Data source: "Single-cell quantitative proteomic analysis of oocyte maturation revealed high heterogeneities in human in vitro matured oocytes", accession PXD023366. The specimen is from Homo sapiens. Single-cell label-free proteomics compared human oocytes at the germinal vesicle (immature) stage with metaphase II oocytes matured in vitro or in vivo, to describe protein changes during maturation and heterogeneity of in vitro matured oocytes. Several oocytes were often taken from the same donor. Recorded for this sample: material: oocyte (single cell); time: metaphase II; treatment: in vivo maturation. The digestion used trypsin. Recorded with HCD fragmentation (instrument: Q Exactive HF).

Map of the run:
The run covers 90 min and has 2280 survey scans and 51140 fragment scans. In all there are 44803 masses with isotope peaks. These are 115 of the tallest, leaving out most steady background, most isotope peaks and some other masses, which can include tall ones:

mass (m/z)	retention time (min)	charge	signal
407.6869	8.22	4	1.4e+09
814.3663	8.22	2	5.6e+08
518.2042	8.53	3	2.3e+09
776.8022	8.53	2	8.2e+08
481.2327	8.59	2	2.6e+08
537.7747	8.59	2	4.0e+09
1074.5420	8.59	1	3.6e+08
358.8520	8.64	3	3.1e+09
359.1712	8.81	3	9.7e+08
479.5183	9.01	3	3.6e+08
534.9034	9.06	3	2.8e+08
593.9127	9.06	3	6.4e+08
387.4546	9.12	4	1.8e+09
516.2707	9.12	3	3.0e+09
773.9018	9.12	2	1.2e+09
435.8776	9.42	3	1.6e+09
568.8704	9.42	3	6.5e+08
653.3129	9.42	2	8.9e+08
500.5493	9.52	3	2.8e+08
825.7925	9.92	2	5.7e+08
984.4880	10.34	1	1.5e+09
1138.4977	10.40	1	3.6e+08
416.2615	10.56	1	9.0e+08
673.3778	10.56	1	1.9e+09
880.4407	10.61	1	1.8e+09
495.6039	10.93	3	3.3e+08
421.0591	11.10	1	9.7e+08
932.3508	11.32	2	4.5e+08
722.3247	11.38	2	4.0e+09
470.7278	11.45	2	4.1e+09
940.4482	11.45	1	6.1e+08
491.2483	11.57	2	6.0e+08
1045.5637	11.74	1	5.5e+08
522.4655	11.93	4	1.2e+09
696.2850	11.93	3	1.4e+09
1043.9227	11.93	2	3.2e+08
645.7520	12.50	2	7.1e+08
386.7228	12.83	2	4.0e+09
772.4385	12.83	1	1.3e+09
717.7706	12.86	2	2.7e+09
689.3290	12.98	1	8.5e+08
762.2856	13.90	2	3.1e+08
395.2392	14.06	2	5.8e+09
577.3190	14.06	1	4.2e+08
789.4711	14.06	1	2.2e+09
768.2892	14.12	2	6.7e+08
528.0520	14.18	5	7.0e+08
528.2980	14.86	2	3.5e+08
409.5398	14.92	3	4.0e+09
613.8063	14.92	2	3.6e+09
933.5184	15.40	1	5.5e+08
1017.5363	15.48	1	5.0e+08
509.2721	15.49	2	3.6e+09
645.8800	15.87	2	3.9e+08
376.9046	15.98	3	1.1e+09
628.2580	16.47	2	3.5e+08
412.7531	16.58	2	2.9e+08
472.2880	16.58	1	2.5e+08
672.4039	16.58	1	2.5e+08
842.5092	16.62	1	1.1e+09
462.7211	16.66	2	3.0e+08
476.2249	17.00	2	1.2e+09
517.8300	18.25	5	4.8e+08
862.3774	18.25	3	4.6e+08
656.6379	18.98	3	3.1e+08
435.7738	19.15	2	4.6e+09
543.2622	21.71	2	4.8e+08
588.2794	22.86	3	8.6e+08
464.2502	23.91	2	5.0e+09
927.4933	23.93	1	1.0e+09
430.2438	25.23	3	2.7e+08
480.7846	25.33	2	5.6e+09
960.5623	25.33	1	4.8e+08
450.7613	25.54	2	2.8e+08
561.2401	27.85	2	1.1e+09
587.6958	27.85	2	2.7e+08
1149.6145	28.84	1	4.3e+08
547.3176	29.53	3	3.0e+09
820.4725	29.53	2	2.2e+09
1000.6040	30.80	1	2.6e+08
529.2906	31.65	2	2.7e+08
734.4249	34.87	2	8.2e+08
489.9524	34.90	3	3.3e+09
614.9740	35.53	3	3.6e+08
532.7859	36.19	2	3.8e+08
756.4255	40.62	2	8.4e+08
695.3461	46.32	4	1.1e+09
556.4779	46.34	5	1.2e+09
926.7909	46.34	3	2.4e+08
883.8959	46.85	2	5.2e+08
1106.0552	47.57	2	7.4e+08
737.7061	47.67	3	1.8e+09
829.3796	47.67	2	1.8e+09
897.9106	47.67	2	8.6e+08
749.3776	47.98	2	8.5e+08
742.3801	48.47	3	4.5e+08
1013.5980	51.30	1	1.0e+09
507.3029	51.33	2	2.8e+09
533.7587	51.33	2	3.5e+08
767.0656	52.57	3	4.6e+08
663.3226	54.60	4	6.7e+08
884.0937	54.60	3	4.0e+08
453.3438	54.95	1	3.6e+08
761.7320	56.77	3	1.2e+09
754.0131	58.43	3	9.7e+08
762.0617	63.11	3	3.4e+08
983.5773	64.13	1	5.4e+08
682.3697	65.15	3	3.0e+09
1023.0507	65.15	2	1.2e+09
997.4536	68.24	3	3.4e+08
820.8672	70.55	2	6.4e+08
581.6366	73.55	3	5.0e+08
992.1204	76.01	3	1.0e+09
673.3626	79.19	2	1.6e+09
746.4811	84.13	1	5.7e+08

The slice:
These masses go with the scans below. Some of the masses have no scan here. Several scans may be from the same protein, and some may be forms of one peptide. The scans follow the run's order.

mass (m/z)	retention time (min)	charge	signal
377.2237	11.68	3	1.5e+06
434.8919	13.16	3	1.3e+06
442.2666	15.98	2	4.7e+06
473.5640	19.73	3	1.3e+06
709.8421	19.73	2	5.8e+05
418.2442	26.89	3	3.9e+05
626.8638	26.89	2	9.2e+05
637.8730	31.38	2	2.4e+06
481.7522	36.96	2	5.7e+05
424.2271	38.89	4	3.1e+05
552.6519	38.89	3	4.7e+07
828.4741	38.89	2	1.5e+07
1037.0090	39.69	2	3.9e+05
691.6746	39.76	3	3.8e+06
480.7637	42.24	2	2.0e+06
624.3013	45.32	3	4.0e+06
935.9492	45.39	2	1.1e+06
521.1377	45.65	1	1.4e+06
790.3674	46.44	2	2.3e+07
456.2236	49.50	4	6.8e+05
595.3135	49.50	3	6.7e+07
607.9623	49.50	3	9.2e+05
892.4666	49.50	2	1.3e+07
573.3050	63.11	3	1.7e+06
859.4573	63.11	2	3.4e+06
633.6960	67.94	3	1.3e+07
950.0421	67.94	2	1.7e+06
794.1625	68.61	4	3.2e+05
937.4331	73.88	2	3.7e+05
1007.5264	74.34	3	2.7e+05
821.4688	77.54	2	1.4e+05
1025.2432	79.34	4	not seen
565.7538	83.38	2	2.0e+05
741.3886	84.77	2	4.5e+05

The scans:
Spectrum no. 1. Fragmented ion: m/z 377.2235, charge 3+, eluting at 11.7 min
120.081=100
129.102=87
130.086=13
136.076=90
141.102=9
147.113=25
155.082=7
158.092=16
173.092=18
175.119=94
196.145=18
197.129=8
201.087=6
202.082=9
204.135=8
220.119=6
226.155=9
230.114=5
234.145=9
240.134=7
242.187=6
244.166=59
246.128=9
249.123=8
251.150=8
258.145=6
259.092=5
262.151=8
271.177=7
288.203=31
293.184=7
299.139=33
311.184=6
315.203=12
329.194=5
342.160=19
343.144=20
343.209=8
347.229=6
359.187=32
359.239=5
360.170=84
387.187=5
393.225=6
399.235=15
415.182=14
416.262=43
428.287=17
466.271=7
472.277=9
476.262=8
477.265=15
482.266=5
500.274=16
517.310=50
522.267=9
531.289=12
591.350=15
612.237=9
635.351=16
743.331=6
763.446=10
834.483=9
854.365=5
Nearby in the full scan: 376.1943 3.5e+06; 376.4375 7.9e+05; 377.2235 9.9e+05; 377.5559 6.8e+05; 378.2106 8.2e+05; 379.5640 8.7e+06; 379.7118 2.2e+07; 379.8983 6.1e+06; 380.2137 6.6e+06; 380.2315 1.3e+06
Ions assigned:
m/z 175.119: y(1)
m/z 288.203: y(2)
m/z 416.262: y(3)
m/z 517.310: y(4)
m/z 242.187: b(2)
m/z 500.274: b(4)
m/z 158.092: y(1)-17
m/z 271.177: y(2)-17
m/z 399.235: y(3)-17
m/z 482.266: b(4)-18
m/z 472.277: a(4)
m/z 387.187: internal KEE
First choice: IKEEITQLR
Chance of being right: 98%
From: Serine/threonine-protein kinase 31 (STK31, Q9BXU1)

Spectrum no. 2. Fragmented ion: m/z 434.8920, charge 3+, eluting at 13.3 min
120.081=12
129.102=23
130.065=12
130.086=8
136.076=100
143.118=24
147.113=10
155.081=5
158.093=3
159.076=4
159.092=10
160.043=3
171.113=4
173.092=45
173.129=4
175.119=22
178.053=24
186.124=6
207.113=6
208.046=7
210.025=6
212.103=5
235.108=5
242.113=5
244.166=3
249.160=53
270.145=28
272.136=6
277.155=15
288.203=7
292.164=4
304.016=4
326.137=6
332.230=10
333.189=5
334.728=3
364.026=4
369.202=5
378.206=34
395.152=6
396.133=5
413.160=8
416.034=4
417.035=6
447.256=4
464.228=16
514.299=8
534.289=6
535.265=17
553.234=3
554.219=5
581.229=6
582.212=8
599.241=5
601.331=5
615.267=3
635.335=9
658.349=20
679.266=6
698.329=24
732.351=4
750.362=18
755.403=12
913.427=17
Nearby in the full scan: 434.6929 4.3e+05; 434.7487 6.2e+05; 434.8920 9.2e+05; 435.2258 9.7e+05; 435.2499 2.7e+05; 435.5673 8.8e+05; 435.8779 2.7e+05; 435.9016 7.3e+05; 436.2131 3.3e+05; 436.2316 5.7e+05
Ions assigned:
m/z 147.113: y(1)
m/z 332.230: y(3)
m/z 447.256: y(4)
m/z 534.289: y(5)
m/z 635.335: y(6)
m/z 750.362: y(7)
m/z 913.427: y(8)
m/z 277.155: b(2)
m/z 129.102: y(1)-18
m/z 130.086: y(1)-17
m/z 732.351: y(7)-18
m/z 249.160: a(2)
m/z 136.076: immonium Y
First choice: IYLYDTSN(deam)GKK
Chance of being right: 99%
From: Tudor and KH domain-containing protein (TDRKH, Q9Y2W6)

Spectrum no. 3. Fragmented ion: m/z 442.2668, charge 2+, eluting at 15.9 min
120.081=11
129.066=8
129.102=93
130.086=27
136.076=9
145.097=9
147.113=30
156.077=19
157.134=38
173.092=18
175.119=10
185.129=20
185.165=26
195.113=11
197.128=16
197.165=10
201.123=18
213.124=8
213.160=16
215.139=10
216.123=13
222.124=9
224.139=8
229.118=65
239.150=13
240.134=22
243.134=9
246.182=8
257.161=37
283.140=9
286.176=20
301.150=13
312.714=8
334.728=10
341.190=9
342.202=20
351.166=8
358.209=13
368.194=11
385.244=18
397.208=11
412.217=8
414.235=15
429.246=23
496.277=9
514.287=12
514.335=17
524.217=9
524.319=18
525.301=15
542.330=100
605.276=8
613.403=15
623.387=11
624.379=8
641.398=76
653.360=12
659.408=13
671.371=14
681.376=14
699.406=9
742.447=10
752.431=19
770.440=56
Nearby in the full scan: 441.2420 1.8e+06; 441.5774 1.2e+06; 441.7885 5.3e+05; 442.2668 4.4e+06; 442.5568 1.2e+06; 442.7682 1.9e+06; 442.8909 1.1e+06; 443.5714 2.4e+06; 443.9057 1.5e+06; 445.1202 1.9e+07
Ions assigned:
m/z 173.092: y(2)
m/z 286.176: y(3)
m/z 414.235: y(4)
m/z 542.330: y(5)
m/z 671.371: y(6)
m/z 213.160: b(2)
m/z 342.202: b(3)
m/z 397.208: y(4)-17
m/z 525.301: y(5)-17
m/z 653.360: y(6)-18
m/z 185.165: a(2)
First choice: VLEKQLPG
Chance of being right: 95%
From: Tubulin-specific chaperone E (TBCE, Q15813)

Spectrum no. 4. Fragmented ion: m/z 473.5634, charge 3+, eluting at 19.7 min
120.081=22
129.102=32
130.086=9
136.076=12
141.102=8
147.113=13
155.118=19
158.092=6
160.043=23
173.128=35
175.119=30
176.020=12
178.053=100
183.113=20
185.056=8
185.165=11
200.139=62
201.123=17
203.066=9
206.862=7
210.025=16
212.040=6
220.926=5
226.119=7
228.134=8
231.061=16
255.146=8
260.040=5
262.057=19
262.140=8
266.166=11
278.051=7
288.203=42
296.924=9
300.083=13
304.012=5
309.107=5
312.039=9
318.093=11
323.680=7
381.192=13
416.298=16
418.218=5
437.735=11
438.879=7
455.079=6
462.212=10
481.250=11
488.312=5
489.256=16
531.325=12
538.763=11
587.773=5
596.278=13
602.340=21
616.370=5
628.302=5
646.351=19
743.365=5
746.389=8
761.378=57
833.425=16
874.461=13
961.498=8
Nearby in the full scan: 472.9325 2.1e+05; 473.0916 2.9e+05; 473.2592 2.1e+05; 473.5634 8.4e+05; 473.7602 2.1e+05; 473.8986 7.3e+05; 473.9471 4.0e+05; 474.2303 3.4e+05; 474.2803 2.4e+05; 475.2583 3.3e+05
Ions assigned:
m/z 175.119: y(1)
m/z 288.203: y(2)
m/z 416.298: y(3)
m/z 531.325: y(4)
m/z 266.166: y(4)^2+
m/z 646.351: y(5)
m/z 323.680: y(5)^2+
m/z 761.378: y(6)
m/z 381.192: y(6)^2+
m/z 874.461: y(7)
m/z 437.735: y(7)^2+
m/z 961.498: y(8)
m/z 481.250: y(8)^2+
m/z 538.763: y(9)^2+
m/z 596.278: y(10)^2+
m/z 228.134: b(2)
m/z 158.092: y(1)-17
m/z 743.365: y(6)-18
m/z 200.139: a(2)
m/z 300.083: internal DDS-18
m/z 318.093: internal DDS
First choice: NLDDSIDDDKLR
Chance of being right: 99%
From: Polyadenylate-binding protein 1-like (PABPC1L, Q4VXU2)

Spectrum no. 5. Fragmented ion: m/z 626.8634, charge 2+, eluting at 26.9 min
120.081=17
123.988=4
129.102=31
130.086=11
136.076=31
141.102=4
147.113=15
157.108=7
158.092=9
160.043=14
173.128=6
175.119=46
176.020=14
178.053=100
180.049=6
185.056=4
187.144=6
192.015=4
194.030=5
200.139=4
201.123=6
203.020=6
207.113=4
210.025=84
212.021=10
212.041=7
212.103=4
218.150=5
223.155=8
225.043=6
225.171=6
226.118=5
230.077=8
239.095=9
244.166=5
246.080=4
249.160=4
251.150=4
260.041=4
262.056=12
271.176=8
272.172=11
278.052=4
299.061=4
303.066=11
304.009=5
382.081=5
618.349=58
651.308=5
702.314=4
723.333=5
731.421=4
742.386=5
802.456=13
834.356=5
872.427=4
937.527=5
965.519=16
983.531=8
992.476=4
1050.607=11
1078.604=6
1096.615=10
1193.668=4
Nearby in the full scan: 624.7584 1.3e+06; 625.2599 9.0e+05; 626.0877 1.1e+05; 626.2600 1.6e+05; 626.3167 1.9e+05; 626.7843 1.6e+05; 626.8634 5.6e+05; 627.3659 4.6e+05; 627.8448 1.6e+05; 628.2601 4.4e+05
Ions assigned:
m/z 175.119: y(1)
m/z 742.386: y(6)
m/z 983.531: y(8)
m/z 1096.615: y(9)
m/z 731.421: b(6)
m/z 802.456: b(7)
m/z 965.519: b(8)
m/z 1078.604: b(9)
m/z 157.108: y(1)-18
m/z 158.092: y(1)-17
m/z 271.176: y(2)-17
m/z 937.527: a(8)
m/z 1050.607: a(9)
m/z 618.349: prec-17^2+
m/z 136.076: immonium Y
First choice: RIQLYGAYLR
Chance of being right: 99%
From: Seipin (BSCL2, Q96G97)

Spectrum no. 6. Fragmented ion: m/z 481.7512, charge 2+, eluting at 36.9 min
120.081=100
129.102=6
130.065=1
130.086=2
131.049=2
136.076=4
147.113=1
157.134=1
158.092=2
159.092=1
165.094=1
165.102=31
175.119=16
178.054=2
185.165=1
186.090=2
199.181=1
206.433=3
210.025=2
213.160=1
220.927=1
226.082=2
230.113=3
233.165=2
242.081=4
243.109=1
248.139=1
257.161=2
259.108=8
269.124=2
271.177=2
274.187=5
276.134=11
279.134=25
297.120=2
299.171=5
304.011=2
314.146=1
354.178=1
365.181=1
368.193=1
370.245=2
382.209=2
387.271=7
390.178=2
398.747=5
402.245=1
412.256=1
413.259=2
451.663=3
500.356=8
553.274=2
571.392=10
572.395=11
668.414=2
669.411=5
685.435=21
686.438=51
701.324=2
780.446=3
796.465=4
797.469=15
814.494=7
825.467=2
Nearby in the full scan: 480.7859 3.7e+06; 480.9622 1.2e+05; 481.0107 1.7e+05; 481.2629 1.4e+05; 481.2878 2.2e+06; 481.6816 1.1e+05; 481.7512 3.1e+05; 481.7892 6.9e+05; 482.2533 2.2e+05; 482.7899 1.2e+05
Ions assigned:
m/z 279.134: y(2)
m/z 269.124: b(3)-18
m/z 368.193: b(4)-18
m/z 553.274: b(7)-18
m/z 136.076: immonium Y
First choice: QASVGAGIPY
Chance of being right: 40%
From: Acetyl-CoA acetyltransferase, cytosolic (ACAT2, Q9BWD1), if the peptide is right

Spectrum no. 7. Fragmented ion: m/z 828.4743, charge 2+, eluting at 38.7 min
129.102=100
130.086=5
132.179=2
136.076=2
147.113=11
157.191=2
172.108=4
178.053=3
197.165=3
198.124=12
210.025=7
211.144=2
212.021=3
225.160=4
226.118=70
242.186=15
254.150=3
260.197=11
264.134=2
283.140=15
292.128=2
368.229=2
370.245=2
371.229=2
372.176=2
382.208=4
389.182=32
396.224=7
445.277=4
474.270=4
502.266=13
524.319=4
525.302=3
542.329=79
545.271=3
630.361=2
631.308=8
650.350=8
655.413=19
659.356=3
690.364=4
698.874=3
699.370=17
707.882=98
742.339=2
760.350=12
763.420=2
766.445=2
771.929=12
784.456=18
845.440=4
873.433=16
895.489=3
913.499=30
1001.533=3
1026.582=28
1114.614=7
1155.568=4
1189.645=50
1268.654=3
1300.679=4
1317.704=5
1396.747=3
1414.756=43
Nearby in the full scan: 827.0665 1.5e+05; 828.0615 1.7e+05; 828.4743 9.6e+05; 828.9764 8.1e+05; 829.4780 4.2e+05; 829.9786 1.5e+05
Ions assigned:
m/z 147.113: y(1)
m/z 260.197: y(2)
m/z 445.277: y(4)
m/z 542.329: y(5)
m/z 655.413: y(6)
m/z 784.456: y(7)
m/z 913.499: y(8)
m/z 1026.582: y(9)
m/z 1189.645: y(10)
m/z 1317.704: y(11)
m/z 659.356: y(11)^2+
m/z 1414.756: y(12)
m/z 707.882: y(12)^2+
m/z 771.929: y(13)^2+
m/z 242.186: b(2)
m/z 630.361: b(5)
m/z 1001.533: b(8)
m/z 1114.614: b(9)
m/z 1396.747: b(12)
m/z 698.874: b(12)^2+
m/z 129.102: y(1)-18
m/z 130.086: y(1)-17
m/z 370.245: y(3)-18
m/z 371.229: y(3)-17
m/z 525.302: y(5)-17
m/z 766.445: y(7)-18
m/z 895.489: y(8)-18
m/z 1300.679: y(11)-17
m/z 650.350: y(11)-18^2+
m/z 699.370: y(12)-17^2+
m/z 763.420: y(13)-17^2+
m/z 225.160: b(2)-17
m/z 690.364: b(12)-17^2+
m/z 198.124: internal PQ-28
m/z 211.144: internal LP
m/z 226.118: internal PQ
m/z 264.134: internal QY-28
m/z 283.140: internal PGQ
m/z 292.128: internal QY
m/z 372.176: internal LEE
m/z 389.182: internal PQY
m/z 396.224: internal LPGQ
m/z 502.266: internal PQYL
m/z 631.308: internal PQYLE
m/z 760.350: internal PQYLEE
m/z 136.076: immonium Y
First choice: LKPQYLEELPGQLK
Chance of being right: 99%
From: Glutathione S-transferase Mu 3 (GSTM3, P21266)

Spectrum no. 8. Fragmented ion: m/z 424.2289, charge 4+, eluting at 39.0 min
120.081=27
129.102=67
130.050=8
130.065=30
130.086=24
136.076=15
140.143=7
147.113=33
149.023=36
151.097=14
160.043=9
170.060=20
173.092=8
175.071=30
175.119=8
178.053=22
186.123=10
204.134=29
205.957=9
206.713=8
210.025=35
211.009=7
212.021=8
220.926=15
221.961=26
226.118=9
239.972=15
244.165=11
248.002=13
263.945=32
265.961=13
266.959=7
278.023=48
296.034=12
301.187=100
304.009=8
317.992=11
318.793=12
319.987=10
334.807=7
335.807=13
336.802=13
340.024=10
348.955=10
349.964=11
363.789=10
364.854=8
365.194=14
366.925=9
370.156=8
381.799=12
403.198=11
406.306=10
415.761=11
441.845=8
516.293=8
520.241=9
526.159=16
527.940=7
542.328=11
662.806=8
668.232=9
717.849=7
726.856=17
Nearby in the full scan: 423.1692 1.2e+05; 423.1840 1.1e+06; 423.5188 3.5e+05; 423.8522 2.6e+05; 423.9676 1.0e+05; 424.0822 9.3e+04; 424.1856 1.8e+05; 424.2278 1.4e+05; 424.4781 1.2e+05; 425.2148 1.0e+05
Ions assigned:
m/z 147.113: y(1)
m/z 542.328: y(5)
m/z 726.856: y(12)^2+
m/z 520.241: b(8)^2+
m/z 717.849: b(12)^2+
m/z 129.102: y(1)-18
m/z 130.086: y(1)-17
m/z 403.198: y(7)-17^2+
m/z 136.076: immonium Y
First choice: LKPQYLEELPGQLK with a potassium ion in place of a proton (+37.956 Da); the site is not settled
Chance of being right: 40%
From: Glutathione S-transferase Mu 3 (GSTM3, P21266), if the peptide is right

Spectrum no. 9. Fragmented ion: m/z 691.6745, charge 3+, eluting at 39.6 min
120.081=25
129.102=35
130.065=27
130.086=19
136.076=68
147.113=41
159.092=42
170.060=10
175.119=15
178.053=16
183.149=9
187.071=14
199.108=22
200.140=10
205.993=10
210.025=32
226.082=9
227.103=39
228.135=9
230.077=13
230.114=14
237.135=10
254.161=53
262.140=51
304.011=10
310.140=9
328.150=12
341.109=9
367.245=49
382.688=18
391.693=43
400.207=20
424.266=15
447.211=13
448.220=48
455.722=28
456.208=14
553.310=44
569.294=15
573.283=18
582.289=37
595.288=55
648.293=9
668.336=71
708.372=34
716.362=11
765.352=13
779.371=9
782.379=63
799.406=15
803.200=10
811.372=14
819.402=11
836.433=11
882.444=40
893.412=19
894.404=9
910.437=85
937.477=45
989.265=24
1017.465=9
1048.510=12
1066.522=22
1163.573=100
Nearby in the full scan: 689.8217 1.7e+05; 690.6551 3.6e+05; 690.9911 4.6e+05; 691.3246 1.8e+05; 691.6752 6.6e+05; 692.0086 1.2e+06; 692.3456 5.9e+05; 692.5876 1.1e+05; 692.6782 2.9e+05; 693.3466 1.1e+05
Ions assigned:
m/z 147.113: y(1)
m/z 262.140: y(2)
m/z 448.220: y(3)
m/z 595.288: y(4)
m/z 708.372: y(5)
m/z 836.433: y(6)
m/z 937.477: y(7)
m/z 1066.522: y(8)
m/z 1163.573: y(9)
m/z 582.289: y(9)^2+
m/z 254.161: b(2)
m/z 367.245: b(3)
m/z 424.266: b(4)
m/z 553.310: b(5)
m/z 668.336: b(6)
m/z 782.379: b(7)
m/z 391.693: b(7)^2+
m/z 910.437: b(8)
m/z 455.722: b(8)^2+
m/z 129.102: y(1)-18
m/z 130.086: y(1)-17
m/z 819.402: y(6)-17
m/z 1048.510: y(8)-18
m/z 573.283: y(9)-18^2+
m/z 237.135: b(2)-17
m/z 175.119: b(3)-18^2+
m/z 765.352: b(7)-17
m/z 382.688: b(7)-18^2+
m/z 893.412: b(8)-17
m/z 447.211: b(8)-17^2+
m/z 882.444: a(8)
m/z 187.071: internal GE
m/z 199.108: internal PE-28
m/z 227.103: internal PE
m/z 230.077: internal DN
m/z 230.114: internal TQ
m/z 310.140: internal PET-18
m/z 328.150: internal PET
m/z 456.208: internal QPET
m/z 569.294: internal PETQL
m/z 716.362: internal PETQLF
m/z 120.081: immonium F
m/z 159.092: immonium W
First choice: RPLGEDNQPETQLFWDK
Chance of being right: 99%
From: Transducin-like enhancer protein 6 (TLE6, Q9H808)

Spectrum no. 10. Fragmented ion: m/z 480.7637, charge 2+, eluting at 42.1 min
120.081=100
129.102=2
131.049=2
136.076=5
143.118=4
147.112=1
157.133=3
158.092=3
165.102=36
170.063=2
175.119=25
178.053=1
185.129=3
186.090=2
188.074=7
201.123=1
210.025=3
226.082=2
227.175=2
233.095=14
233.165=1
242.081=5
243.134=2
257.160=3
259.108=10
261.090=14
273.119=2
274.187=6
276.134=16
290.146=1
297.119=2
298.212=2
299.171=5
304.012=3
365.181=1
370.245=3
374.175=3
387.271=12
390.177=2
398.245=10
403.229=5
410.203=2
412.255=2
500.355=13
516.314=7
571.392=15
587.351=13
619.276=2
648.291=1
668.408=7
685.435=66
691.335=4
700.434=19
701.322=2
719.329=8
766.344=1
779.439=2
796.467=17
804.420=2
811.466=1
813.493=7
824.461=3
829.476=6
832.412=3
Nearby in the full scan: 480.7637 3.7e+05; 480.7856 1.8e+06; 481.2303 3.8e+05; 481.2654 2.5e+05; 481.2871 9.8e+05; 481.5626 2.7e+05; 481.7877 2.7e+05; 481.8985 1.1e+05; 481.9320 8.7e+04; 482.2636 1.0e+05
Ions assigned:
m/z 175.119: y(1)
m/z 290.146: y(2)
m/z 403.229: y(3)
m/z 516.314: y(4)
m/z 587.351: y(5)
m/z 700.434: y(6)
m/z 829.476: y(7)
m/z 261.090: b(2)
m/z 374.175: b(3)
m/z 158.092: y(1)-17
m/z 273.119: y(2)-17
m/z 811.466: y(7)-18
m/z 233.095: a(2)
m/z 298.212: internal LAI
First choice: MELAILDR
Chance of being right: 99%
From: Cyclin-I2 (CCNI2, Q6ZMN8)
Another precursor seems to contribute: FQNALLVR [z=2] - y(2) 274.187, b(2) 276.134, y(3) 387.271, b(3) 390.177, y(4) 500.355, y(5) 571.392, y(6) 685.435, y(7) 813.493

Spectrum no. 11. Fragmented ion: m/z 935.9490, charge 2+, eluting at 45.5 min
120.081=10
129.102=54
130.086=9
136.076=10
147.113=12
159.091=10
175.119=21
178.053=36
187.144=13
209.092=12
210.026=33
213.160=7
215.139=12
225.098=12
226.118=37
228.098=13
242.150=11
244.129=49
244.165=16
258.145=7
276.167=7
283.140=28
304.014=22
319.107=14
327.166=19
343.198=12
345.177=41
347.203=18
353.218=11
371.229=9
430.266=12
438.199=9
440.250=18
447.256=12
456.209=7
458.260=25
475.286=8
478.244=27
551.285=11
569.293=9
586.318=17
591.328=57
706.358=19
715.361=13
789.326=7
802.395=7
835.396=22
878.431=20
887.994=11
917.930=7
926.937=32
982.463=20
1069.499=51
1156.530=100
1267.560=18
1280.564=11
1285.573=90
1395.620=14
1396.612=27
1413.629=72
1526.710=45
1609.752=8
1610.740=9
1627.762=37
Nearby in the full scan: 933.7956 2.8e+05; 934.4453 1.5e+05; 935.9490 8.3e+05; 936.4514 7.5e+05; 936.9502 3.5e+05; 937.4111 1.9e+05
Ions assigned:
m/z 175.119: y(1)
m/z 276.167: y(2)
m/z 347.203: y(3)
m/z 478.244: y(4)
m/z 591.328: y(5)
m/z 706.358: y(6)
m/z 835.396: y(7)
m/z 982.463: y(8)
m/z 1069.499: y(9)
m/z 1156.530: y(10)
m/z 1285.573: y(11)
m/z 1413.629: y(12)
m/z 1526.710: y(13)
m/z 1627.762: y(14)
m/z 878.431: y(15)^2+
m/z 244.129: b(2)
m/z 345.177: b(3)
m/z 458.260: b(4)
m/z 586.318: b(5)
m/z 715.361: b(6)
m/z 802.395: b(7)
m/z 1280.564: b(11)
m/z 1267.560: y(11)-18
m/z 1395.620: y(12)-18
m/z 1396.612: y(12)-17
m/z 1609.752: y(14)-18
m/z 1610.740: y(14)-17
m/z 226.118: b(2)-18
m/z 327.166: b(3)-18
m/z 440.250: b(4)-18
m/z 569.293: b(5)-17
m/z 430.266: a(4)
m/z 926.937: prec-18^2+
m/z 187.144: internal TL-28
m/z 215.139: internal TL
m/z 242.150: internal LQ
m/z 343.198: internal TLQ
m/z 120.081: immonium F
First choice: DKTLQESSFEDIMATR
Chance of being right: 99%
From: Transducin-like enhancer protein 6 (TLE6, Q9H808)

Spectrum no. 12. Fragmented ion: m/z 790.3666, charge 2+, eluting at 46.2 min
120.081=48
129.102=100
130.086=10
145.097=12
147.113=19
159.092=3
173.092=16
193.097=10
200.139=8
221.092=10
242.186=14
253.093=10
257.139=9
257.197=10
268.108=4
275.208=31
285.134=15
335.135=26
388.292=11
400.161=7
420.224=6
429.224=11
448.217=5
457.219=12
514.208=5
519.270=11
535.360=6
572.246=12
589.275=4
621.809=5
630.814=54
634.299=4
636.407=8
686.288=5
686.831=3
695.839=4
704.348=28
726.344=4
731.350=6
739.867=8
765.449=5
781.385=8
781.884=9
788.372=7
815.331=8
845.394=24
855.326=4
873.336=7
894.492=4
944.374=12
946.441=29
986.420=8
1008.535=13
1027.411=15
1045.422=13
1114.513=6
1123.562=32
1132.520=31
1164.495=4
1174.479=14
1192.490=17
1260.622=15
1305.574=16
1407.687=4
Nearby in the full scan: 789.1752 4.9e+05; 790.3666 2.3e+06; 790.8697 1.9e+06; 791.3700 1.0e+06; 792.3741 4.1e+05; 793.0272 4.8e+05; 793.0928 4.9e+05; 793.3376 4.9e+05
Ions assigned:
m/z 519.270: y(4)
m/z 731.350: y(6)
m/z 788.372: y(7)
m/z 845.394: y(8)
m/z 221.092: b(2)
m/z 335.135: b(3)
m/z 448.217: b(4)
m/z 634.299: b(5)
m/z 946.441: b(9)
m/z 193.097: a(2)
m/z 420.224: a(4)
m/z 159.092: immonium W
First choice: GYNIWTGGPDAC(cam)LR
Chance of being right: 90%
From: Transducin-like enhancer protein 6 (TLE6, Q9H808)

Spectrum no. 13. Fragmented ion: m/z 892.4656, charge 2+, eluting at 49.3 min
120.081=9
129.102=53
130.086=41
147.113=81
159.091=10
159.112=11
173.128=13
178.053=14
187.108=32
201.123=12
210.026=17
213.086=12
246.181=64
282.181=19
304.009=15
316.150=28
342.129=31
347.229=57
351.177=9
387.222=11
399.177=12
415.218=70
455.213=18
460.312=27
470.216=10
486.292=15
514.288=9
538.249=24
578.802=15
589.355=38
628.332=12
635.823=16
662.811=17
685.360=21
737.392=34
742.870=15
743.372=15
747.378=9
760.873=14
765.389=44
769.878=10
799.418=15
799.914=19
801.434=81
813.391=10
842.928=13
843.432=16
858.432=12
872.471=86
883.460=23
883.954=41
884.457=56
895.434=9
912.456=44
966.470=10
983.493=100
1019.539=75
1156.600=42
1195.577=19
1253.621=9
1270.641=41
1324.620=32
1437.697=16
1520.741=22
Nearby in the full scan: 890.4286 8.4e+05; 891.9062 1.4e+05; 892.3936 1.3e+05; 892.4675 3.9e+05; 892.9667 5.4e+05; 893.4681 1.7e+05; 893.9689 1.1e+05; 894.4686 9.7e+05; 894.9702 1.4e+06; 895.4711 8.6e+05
Ions assigned:
m/z 147.113: y(1)
m/z 246.181: y(2)
m/z 347.229: y(3)
m/z 460.312: y(4)
m/z 589.355: y(5)
m/z 801.434: y(7)
m/z 872.471: y(8)
m/z 1019.539: y(9)
m/z 1156.600: y(10)
m/z 578.802: y(10)^2+
m/z 1270.641: y(11)
m/z 635.823: y(11)^2+
m/z 685.360: y(12)^2+
m/z 742.870: y(13)^2+
m/z 799.418: y(14)^2+
m/z 842.928: y(15)^2+
m/z 187.108: b(2)
m/z 415.218: b(4)
m/z 514.288: b(5)
m/z 628.332: b(6)
m/z 765.389: b(7)
m/z 912.456: b(8)
m/z 983.493: b(9)
m/z 1195.577: b(11)
m/z 1324.620: b(12)
m/z 662.811: b(12)^2+
m/z 1437.697: b(13)
m/z 769.878: b(14)^2+
m/z 129.102: y(1)-18
m/z 130.086: y(1)-17
m/z 1253.621: y(11)-17
m/z 282.181: b(3)-18
m/z 747.378: b(7)-18
m/z 895.434: b(8)-17
m/z 966.470: b(9)-17
m/z 1520.741: b(14)-18
m/z 760.873: b(14)-18^2+
m/z 159.112: a(2)
m/z 387.222: a(4)
m/z 486.292: a(5)
m/z 737.392: a(7)
m/z 884.457: a(8)
m/z 883.460: prec-18^2+
m/z 883.954: prec-17^2+
m/z 173.128: internal SL-28
m/z 201.123: internal SL
m/z 213.086: internal PD
m/z 316.150: internal SLD
m/z 342.129: internal PDE
m/z 351.177: internal VNH
m/z 399.177: internal NHF
m/z 455.213: internal PDEL
m/z 470.216: internal NHFA
m/z 120.081: immonium F
m/z 743.372: y(13)^2+ iso1
m/z 799.914: y(14)^2+ iso1
m/z 843.432: y(15)^2+ iso1
First choice: VSLDVNHFAPDELTVK
Chance of being right: 99%
From: Heat shock protein beta-1 (HSPB1, P04792)

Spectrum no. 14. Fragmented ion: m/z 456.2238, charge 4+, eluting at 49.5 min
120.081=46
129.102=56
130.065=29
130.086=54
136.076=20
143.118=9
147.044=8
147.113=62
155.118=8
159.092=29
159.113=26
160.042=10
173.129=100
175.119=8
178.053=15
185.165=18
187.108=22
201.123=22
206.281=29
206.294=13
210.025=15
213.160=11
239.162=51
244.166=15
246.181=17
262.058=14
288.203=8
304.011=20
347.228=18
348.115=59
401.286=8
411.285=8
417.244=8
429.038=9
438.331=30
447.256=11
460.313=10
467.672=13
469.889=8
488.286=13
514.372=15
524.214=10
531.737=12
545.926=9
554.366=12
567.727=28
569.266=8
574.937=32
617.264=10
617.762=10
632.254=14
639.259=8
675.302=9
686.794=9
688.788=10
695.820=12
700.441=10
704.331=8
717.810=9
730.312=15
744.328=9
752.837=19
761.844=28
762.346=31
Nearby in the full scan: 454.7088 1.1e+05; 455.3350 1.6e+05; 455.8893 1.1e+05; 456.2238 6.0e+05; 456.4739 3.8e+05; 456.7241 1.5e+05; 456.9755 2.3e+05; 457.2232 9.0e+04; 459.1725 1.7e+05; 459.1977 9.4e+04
Against scan 13, the neutral mass is about 37.95 Da heavier. Recurring here: scan 13's b(2), y(1), y(2), y(3) and y(4). Shifted by that mass, divided by the ion's charge: scan 13's y(12)^2+ to 704.331, y(13)^2+ to 761.844.
Ions assigned:
m/z 147.113: y(1)
m/z 246.181: y(2)
m/z 347.228: y(3)
m/z 460.313: y(4)
m/z 704.331: y(12)^2+
m/z 469.889: y(12)^3+
m/z 761.844: y(13)^2+
m/z 545.926: y(14)^3+
m/z 574.937: y(15)^3+
m/z 187.108: b(2)
m/z 617.264: b(11)^2+
m/z 129.102: y(1)-18
m/z 130.086: y(1)-17
m/z 695.820: y(12)-17^2+
m/z 752.837: y(13)-18^2+
m/z 159.113: a(2)
m/z 120.081: immonium F
m/z 617.762: b(11)^2+ iso1
m/z 762.346: y(13)^2+ iso1
First choice: VSLDVNHFAPDELTVK and a calcium ion in place of two protons (+37.947 Da), position not fixed by the fragments
Chance of being right: 90%
From: Heat shock protein beta-1 (HSPB1, P04792)

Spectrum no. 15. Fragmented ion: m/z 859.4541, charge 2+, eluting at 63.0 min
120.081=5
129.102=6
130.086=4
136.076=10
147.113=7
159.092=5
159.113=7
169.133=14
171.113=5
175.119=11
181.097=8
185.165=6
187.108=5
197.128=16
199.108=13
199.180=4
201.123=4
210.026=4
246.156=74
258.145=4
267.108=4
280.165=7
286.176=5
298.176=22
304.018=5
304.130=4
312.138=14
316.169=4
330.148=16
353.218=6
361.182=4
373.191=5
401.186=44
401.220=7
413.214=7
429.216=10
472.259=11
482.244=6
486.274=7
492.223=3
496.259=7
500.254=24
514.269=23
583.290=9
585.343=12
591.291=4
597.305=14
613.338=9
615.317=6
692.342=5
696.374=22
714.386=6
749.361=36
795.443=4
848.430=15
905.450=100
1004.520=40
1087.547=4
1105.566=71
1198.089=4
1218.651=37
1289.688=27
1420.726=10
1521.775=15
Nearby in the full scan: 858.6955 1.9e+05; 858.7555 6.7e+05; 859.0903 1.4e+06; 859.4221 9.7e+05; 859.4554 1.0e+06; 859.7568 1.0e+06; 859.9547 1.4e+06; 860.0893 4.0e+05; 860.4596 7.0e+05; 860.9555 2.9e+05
Ions assigned:
m/z 175.119: y(1)
m/z 246.156: y(2)
m/z 361.182: y(3)
m/z 492.223: y(4)
m/z 591.291: y(5)
m/z 692.342: y(6)
m/z 749.361: y(7)
m/z 848.430: y(8)
m/z 905.450: y(9)
m/z 1004.520: y(10)
m/z 1105.566: y(11)
m/z 1218.651: y(12)
m/z 1289.688: y(13)
m/z 1420.726: y(14)
m/z 1521.775: y(15)
m/z 197.128: b(2)
m/z 298.176: b(3)
m/z 429.216: b(4)
m/z 500.254: b(5)
m/z 613.338: b(6)
m/z 714.386: b(7)
m/z 1087.547: y(11)-18
m/z 280.165: b(3)-18
m/z 482.244: b(5)-18
m/z 696.374: b(7)-18
m/z 795.443: b(8)-18
m/z 169.133: a(2)
m/z 401.220: a(4)
m/z 472.259: a(5)
m/z 585.343: a(6)
m/z 171.113: internal PT-28
m/z 181.097: internal PT-18
m/z 199.108: internal PT
m/z 201.123: internal TV
m/z 258.145: internal TVG
m/z 286.176: internal ALT
m/z 304.130: internal TMA
m/z 312.138: internal PTM-18
m/z 316.169: internal MAL
m/z 330.148: internal PTM
m/z 401.186: internal PTMA
m/z 514.269: internal PTMAL
m/z 615.317: internal PTMALT
First choice: VPTMALTVGVGTVMDAR
Chance of being right: 99%
From: Glucosamine-6-phosphate deaminase 2 (GNPDA2, Q8TDQ7) (or a close relative)

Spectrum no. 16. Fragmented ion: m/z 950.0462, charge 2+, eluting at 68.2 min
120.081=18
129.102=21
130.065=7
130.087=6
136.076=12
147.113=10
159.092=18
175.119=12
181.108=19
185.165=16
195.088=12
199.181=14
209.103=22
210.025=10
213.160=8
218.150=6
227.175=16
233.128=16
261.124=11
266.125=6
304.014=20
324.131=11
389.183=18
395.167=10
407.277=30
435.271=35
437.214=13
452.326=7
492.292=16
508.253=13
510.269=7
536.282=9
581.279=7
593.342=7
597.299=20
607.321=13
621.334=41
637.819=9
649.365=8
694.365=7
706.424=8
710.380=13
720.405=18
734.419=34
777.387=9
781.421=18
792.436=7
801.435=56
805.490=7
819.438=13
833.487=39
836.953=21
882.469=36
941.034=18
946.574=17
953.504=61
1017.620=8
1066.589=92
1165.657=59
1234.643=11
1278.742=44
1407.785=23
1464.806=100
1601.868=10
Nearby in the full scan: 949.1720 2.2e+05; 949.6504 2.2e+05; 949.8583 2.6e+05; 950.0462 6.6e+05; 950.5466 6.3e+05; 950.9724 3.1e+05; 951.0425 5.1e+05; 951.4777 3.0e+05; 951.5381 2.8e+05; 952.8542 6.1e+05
Ions assigned:
m/z 175.119: y(1)
m/z 510.269: y(4)
m/z 597.299: y(5)
m/z 710.380: y(6)
m/z 781.421: y(7)
m/z 882.469: y(8)
m/z 953.504: y(9)
m/z 1066.589: y(10)
m/z 1165.657: y(11)
m/z 1278.742: y(12)
m/z 1407.785: y(13)
m/z 1464.806: y(14)
m/z 1601.868: y(15)
m/z 801.435: y(15)^2+
m/z 836.953: y(16)^2+
m/z 227.175: b(2)
m/z 435.271: b(4)
m/z 492.292: b(5)
m/z 621.334: b(6)
m/z 734.419: b(7)
m/z 833.487: b(8)
m/z 946.574: b(9)
m/z 792.436: y(15)-18^2+
m/z 199.181: a(2)
m/z 407.277: a(4)
m/z 593.342: a(6)
m/z 706.424: a(7)
m/z 805.490: a(8)
m/z 941.034: prec-18^2+
m/z 181.108: internal AH-28
m/z 185.165: internal LV-28
m/z 195.088: internal HG
m/z 209.103: internal AH
m/z 213.160: internal LV
m/z 266.125: internal AHG
m/z 324.131: internal HGE
m/z 395.167: internal AHGE
m/z 437.214: internal HGEL
m/z 120.081: immonium F
First choice: ILAHGELVLATAISSFTR
Chance of being right: 90%
From: Transducin-like enhancer protein 6 (TLE6, Q9H808)

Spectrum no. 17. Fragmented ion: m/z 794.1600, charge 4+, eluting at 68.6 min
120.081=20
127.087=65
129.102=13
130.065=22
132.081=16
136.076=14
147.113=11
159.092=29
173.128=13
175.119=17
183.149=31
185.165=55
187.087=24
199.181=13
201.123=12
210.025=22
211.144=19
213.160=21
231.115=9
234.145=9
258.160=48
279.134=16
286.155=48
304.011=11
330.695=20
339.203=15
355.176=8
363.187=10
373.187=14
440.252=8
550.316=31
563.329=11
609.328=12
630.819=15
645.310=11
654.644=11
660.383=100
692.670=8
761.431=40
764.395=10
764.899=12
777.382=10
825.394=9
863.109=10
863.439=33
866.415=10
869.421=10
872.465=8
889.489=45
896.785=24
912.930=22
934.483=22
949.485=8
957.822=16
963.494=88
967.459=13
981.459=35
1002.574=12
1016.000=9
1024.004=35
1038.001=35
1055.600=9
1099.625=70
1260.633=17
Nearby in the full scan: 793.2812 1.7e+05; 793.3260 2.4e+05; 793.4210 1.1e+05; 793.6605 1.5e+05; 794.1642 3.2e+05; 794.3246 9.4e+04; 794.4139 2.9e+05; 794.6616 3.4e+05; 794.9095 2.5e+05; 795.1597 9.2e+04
Ions assigned:
m/z 175.119: y(1)
m/z 563.329: y(5)
m/z 660.383: y(6)
m/z 330.695: y(6)^2+
m/z 761.431: y(7)
m/z 889.489: y(8)
m/z 1002.574: y(9)
m/z 1099.625: y(10)
m/z 550.316: y(10)^2+
m/z 863.109: y(23)^3+
m/z 896.785: y(24)^3+
m/z 934.483: y(25)^3+
m/z 963.494: y(26)^3+
m/z 286.155: b(2)
m/z 373.187: b(3)
m/z 869.421: b(15)^2+
m/z 912.930: b(16)^2+
m/z 981.459: b(17)^2+
m/z 654.644: b(17)^3+
m/z 1038.001: b(18)^2+
m/z 872.465: y(8)-17
m/z 355.176: b(3)-18
m/z 258.160: a(2)
m/z 173.128: internal SL-28
m/z 183.149: internal LP-28
m/z 201.123: internal SL
m/z 211.144: internal LP
m/z 339.203: internal PIQ
m/z 440.252: internal PIQT
m/z 120.081: immonium F
m/z 159.092: immonium W
First choice: VWSLTGQVAEDRFPESHLPIQTPGAFLR + a sodium ion in place of a proton (+21.982 Da) (site open)
Chance of being right: 90%
From: Transducin-like enhancer protein 6 (TLE6, Q9H808)

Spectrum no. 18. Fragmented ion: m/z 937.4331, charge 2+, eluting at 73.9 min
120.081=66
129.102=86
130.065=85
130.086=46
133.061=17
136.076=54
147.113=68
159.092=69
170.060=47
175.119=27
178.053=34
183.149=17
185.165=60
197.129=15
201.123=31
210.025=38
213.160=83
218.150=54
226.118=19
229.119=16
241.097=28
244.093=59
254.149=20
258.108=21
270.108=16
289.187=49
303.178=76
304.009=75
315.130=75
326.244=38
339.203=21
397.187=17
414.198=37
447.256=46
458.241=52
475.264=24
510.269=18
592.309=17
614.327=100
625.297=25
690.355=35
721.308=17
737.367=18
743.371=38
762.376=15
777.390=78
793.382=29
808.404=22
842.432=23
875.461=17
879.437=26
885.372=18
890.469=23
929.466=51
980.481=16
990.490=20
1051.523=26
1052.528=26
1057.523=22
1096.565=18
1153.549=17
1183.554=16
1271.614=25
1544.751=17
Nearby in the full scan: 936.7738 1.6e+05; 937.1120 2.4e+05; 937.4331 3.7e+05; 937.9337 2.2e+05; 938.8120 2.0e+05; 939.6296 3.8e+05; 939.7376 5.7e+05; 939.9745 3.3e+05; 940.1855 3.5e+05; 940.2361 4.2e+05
Ions assigned:
m/z 147.113: y(1)
m/z 218.150: y(2)
m/z 289.187: y(3)
m/z 475.264: y(4)
m/z 762.376: y(7)
m/z 875.461: y(8)
m/z 990.490: y(9)
m/z 1153.549: y(10)
m/z 213.160: b(2)
m/z 326.244: b(3)
m/z 721.308: b(6)
m/z 129.102: y(1)-18
m/z 130.086: y(1)-17
m/z 201.123: y(2)-17
m/z 458.241: y(4)-17
m/z 625.297: y(11)-18^2+
m/z 185.165: a(2)
m/z 136.076: immonium Y
m/z 159.092: immonium W
First choice: LVILDNYDLASEWAAK with an iron(III) ion in place of three protons (+52.911 Da) (unlocalised)
Chance of being right: 90%
From: Glucosamine-6-phosphate deaminase 2 (GNPDA2, Q8TDQ7)

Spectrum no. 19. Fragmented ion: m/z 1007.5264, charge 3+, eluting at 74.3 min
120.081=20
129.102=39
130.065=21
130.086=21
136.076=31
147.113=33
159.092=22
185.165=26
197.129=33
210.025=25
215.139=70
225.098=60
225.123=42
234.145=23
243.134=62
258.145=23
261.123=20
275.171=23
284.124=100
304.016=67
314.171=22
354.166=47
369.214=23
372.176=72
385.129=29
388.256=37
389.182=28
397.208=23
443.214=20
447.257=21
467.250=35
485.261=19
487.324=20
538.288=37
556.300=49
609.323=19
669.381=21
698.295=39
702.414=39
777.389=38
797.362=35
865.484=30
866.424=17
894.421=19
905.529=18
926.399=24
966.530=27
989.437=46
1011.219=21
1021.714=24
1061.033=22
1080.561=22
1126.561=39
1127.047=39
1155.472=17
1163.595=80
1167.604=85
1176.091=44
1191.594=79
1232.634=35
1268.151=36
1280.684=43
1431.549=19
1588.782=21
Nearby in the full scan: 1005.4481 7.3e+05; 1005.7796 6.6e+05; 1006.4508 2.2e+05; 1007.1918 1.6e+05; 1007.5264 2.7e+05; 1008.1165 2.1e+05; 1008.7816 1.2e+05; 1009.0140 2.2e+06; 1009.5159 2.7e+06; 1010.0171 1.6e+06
Ions assigned:
m/z 147.113: y(1)
m/z 275.171: y(2)
m/z 388.256: y(3)
m/z 487.324: y(4)
m/z 702.414: y(6)
m/z 865.484: y(7)
m/z 966.530: y(8)
m/z 1080.561: y(9)
m/z 1167.604: y(10)
m/z 1280.684: y(11)
m/z 1126.561: y(20)^2+
m/z 1176.091: y(21)^2+
m/z 1232.634: y(22)^2+
m/z 1268.151: y(23)^2+
m/z 243.134: b(2)
m/z 372.176: b(3)
m/z 485.261: b(4)
m/z 556.300: b(5)
m/z 669.381: b(6)
m/z 129.102: y(1)-18
m/z 130.086: y(1)-17
m/z 258.145: y(2)-17
m/z 225.123: b(2)-18
m/z 354.166: b(3)-18
m/z 467.250: b(4)-18
m/z 538.288: b(5)-18
m/z 215.139: a(2)
m/z 314.171: internal EIA
m/z 136.076: immonium Y
First choice: ELEIALVDQGDADKEIISNTYSQVLQK via the M+1 peak
Chance of being right: 99%
From: Serine/threonine-protein kinase 31 (STK31, Q9BXU1)

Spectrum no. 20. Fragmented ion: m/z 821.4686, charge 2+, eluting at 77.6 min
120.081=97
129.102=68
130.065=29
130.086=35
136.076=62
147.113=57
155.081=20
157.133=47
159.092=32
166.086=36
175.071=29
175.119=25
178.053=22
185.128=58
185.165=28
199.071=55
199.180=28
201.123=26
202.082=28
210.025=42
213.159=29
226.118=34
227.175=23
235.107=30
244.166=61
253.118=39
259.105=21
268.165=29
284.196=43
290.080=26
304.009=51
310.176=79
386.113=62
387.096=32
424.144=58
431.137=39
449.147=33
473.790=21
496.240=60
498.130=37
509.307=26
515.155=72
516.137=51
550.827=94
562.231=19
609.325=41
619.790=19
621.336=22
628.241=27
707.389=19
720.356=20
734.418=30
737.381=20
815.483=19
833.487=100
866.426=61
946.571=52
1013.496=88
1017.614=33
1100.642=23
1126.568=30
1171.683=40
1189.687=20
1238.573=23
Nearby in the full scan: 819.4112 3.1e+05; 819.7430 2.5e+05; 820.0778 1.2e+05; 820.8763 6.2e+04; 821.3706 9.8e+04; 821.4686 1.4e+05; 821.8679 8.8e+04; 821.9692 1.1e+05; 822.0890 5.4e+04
Against scan 16, this peptide measures about 257.16 Da lighter. The peaks in common include scan 16's b(2), b(6), b(7), b(8) and b(9). Moved by the same mass: that scan's y(4) to 253.118 (y(2) here).
Ions assigned:
m/z 166.086: y(1)
m/z 253.118: y(2)
m/z 227.175: b(2)
m/z 621.336: b(6)
m/z 734.418: b(7)
m/z 833.487: b(8)
m/z 946.571: b(9)
m/z 473.790: b(9)^2+
m/z 1017.614: b(10)
m/z 509.307: b(10)^2+
m/z 1189.687: b(12)
m/z 235.107: y(2)-18
m/z 815.483: b(8)-18
m/z 1100.642: b(11)-18
m/z 550.827: b(11)-18^2+
m/z 1171.683: b(12)-18
m/z 199.180: a(2)
m/z 284.196: internal VLA
m/z 120.081: immonium F
First choice: ILAHGELVLATAISSF
Chance of being right: 99%
From: Transducin-like enhancer protein 6 (TLE6, Q9H808)

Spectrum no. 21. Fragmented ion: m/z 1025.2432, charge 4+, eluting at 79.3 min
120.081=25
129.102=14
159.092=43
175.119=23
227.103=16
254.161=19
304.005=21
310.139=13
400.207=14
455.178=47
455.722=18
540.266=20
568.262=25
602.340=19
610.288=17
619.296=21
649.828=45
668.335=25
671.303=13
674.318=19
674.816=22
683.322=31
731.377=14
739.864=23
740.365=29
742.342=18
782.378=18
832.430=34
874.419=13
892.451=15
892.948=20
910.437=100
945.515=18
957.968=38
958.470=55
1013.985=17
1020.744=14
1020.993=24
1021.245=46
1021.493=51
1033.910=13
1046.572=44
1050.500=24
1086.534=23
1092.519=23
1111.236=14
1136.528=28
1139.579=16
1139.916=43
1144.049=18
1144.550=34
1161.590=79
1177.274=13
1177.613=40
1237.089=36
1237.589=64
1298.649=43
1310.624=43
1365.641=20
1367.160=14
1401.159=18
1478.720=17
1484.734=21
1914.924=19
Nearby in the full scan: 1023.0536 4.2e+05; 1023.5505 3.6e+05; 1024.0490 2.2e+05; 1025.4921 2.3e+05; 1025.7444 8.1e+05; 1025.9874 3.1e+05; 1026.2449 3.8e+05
Compared with scan 9, the neutral mass is about 2024.94 Da heavier. The peaks in common include that scan's b(2), b(6), b(7), b(8) and b(8)^2+.
Ions assigned:
m/z 175.119: y(1)
m/z 602.340: y(4)
m/z 731.377: y(5)
m/z 832.430: y(6)
m/z 945.515: y(7)
m/z 1161.590: y(9)
m/z 1298.649: y(10)
m/z 649.828: y(10)^2+
m/z 1484.734: y(11)
m/z 1914.924: y(14)
m/z 957.968: y(14)^2+
m/z 1086.534: y(16)^2+
m/z 1144.049: y(17)^2+
m/z 1237.089: y(18)^2+
m/z 1310.624: y(19)^2+
m/z 1367.160: y(20)^2+
m/z 254.161: b(2)
m/z 668.335: b(6)
m/z 782.378: b(7)
m/z 910.437: b(8)
m/z 455.722: b(8)^2+
m/z 1136.528: b(10)
m/z 1237.589: b(11)
m/z 619.296: b(11)^2+
m/z 1365.641: b(12)
m/z 683.322: b(12)^2+
m/z 1478.720: b(13)
m/z 739.864: b(13)^2+
m/z 1092.519: b(18)^2+
m/z 610.288: b(11)-18^2+
m/z 674.318: b(12)-18^2+
m/z 674.816: b(12)-17^2+
m/z 1020.744: prec-18^4+
m/z 1020.993: prec-17^4+
m/z 227.103: internal PE
m/z 120.081: immonium F
m/z 159.092: immonium W
m/z 740.365: b(13)^2+ iso1
m/z 958.470: y(14)^2+ iso1
m/z 1021.245: prec-17^4+ iso1
m/z 1021.493: prec-17^4+ iso2
m/z 1144.550: y(17)^2+ iso1
First choice: RPLGEDNQPETQLFWDKEPWFWHDTLTEQLWR
Chance of being right: 99%
From: Transducin-like enhancer protein 6 (TLE6, Q9H808)

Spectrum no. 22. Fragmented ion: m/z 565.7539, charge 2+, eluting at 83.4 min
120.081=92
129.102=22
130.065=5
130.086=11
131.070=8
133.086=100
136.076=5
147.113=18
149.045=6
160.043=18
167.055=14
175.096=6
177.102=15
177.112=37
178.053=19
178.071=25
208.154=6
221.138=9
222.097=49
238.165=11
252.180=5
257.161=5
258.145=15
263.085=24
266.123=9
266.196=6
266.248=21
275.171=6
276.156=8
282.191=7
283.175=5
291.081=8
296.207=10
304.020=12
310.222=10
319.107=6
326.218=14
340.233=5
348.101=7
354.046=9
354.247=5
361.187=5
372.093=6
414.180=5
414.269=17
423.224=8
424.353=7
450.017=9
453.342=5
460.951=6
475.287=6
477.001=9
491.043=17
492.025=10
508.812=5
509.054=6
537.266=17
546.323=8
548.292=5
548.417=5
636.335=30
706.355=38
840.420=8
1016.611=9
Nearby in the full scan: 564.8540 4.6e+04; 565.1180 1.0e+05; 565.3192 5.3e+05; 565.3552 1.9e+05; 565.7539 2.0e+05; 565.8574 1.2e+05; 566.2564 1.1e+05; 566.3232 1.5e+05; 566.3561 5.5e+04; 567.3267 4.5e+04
Ions assigned:
m/z 147.113: y(1)
m/z 276.156: y(2)
m/z 423.224: y(3)
m/z 537.266: y(4)
m/z 636.335: y(5)
m/z 840.420: y(7)
m/z 291.081: b(2)
m/z 348.101: b(3)
m/z 129.102: y(1)-18
m/z 130.086: y(1)-17
m/z 258.145: y(2)-18
m/z 263.085: a(2)
m/z 361.187: internal FVN
m/z 120.081: immonium F
First choice: C(pyrocam)FGFVNFEK
Chance of being right: 75%
From: Polyadenylate-binding protein 1-like (PABPC1L, Q4VXU2), if the peptide is right

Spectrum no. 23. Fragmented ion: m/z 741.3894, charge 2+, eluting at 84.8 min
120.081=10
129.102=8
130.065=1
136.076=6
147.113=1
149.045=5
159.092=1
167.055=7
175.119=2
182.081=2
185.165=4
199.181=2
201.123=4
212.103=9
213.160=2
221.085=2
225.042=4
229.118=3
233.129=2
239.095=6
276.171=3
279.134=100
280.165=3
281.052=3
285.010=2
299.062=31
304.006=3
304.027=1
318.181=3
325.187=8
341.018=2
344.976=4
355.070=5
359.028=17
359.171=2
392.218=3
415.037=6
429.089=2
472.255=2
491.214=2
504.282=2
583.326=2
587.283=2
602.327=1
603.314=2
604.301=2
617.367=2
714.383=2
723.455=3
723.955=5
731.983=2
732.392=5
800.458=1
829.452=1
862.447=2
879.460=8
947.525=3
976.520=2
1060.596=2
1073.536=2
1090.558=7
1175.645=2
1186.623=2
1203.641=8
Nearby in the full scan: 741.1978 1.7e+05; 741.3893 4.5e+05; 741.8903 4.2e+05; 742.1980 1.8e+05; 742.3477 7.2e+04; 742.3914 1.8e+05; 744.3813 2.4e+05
Ions assigned:
m/z 182.081: y(1)
m/z 279.134: y(2)
m/z 392.218: y(3)
m/z 603.314: y(5)
m/z 276.171: b(2)
m/z 504.282: b(4)
m/z 617.367: b(5)
m/z 732.392: b(6)
m/z 879.460: b(7)
m/z 976.520: b(8)
m/z 1090.558: b(9)
m/z 1203.641: b(10)
m/z 602.327: b(10)^2+
m/z 714.383: b(6)-18
m/z 1073.536: b(9)-17
m/z 1186.623: b(10)-17
m/z 1175.645: a(10)
m/z 201.123: internal LD-28
m/z 212.103: internal PN
m/z 229.118: internal LD
m/z 325.187: internal PNL
m/z 359.171: internal FPN
m/z 472.255: internal FPNL
m/z 491.214: internal DLDF
m/z 120.081: immonium F
m/z 136.076: immonium Y
First choice: FKLDLDFPNLPY
Chance of being right: 99%
From: Glutathione S-transferase Mu 3 (GSTM3, P21266)

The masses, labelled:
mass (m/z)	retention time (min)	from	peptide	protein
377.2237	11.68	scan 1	IKEEITQLR	STK31
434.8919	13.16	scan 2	IYLYDTSN(deam)GKK	TDRKH
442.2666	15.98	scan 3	VLEKQLPG	TBCE
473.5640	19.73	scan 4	NLDDSIDDDKLR	PABPC1L
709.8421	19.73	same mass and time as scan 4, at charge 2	NLDDSIDDDKLR	PABPC1L
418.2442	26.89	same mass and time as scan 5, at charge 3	RIQLYGAYLR	BSCL2
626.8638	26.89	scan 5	RIQLYGAYLR	BSCL2
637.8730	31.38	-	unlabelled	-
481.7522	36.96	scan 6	QASVGAGIPY (only a guess)	ACAT2, if the peptide is right
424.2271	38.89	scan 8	LKPQYLEELPGQLK with a potassium ion in place of a proton (+37.956 Da); the site is not settled (only a guess)	GSTM3, if the peptide is right
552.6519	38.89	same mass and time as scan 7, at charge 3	LKPQYLEELPGQLK	GSTM3
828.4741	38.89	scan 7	LKPQYLEELPGQLK	GSTM3
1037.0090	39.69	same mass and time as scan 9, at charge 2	RPLGEDNQPETQLFWDK	TLE6
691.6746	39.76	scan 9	RPLGEDNQPETQLFWDK	TLE6
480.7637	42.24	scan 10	MELAILDR	CCNI2
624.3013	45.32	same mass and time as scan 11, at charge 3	DKTLQESSFEDIMATR	TLE6
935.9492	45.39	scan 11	DKTLQESSFEDIMATR	TLE6
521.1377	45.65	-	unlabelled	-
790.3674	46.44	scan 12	GYNIWTGGPDAC(cam)LR	TLE6
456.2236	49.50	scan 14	VSLDVNHFAPDELTVK with a calcium ion in place of two protons (+37.947 Da); the site is not settled	HSPB1
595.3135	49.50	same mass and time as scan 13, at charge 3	VSLDVNHFAPDELTVK	HSPB1
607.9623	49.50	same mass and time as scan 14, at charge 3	VSLDVNHFAPDELTVK, carrying a calcium ion in place of two protons (+37.947 Da) at an undetermined site	HSPB1
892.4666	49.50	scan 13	VSLDVNHFAPDELTVK	HSPB1
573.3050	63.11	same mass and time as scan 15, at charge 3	VPTMALTVGVGTVMDAR	GNPDA2 (or a close relative)
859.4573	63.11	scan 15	VPTMALTVGVGTVMDAR	GNPDA2 (or a close relative)
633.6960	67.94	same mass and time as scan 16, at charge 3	ILAHGELVLATAISSFTR	TLE6
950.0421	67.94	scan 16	ILAHGELVLATAISSFTR	TLE6
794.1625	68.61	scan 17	VWSLTGQVAEDRFPESHLPIQTPGAFLR, carrying a sodium ion in place of a proton (+21.982 Da) at an undetermined site	TLE6
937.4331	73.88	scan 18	LVILDNYDLASEWAAK and an iron(III) ion in place of three protons (+52.911 Da), position not fixed by the fragments	GNPDA2
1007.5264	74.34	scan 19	ELEIALVDQGDADKEIISNTYSQVLQK via the M+1 peak	STK31
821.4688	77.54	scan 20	ILAHGELVLATAISSF	TLE6
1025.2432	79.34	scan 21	RPLGEDNQPETQLFWDKEPWFWHDTLTEQLWR	TLE6
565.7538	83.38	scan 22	C(pyrocam)FGFVNFEK (uncertain)	PABPC1L, if the peptide is right
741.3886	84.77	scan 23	FKLDLDFPNLPY	GSTM3

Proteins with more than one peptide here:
- Scans 1 and 19: 2 peptides of Serine/threonine-protein kinase 31 (STK31, Q9BXU1). These scans cover residues 565-591 and 667-675 of its 1019 residues.
- Scans 7 and 23: 2 peptides of Glutathione S-transferase Mu 3 (GSTM3, P21266). These scans cover residues 55-66 and 127-140 of its 225 residues. Scan 8 may belong here too.
- Scans 9, 11, 12, 16, 17, 20 and 21: 7 peptides of Transducin-like enhancer protein 6 (TLE6, Q9H808). These scans cover residues 112-127, 134-165, 282-299, 311-338 and 431-444 of its 572 residues.
- Scans 15 and 18: 2 peptides of Glucosamine-6-phosphate deaminase 2 (GNPDA2, Q8TDQ7). These scans cover residues 3-18 and 181-197 of its 276 residues. 1 of the peptides could also come from a close relative.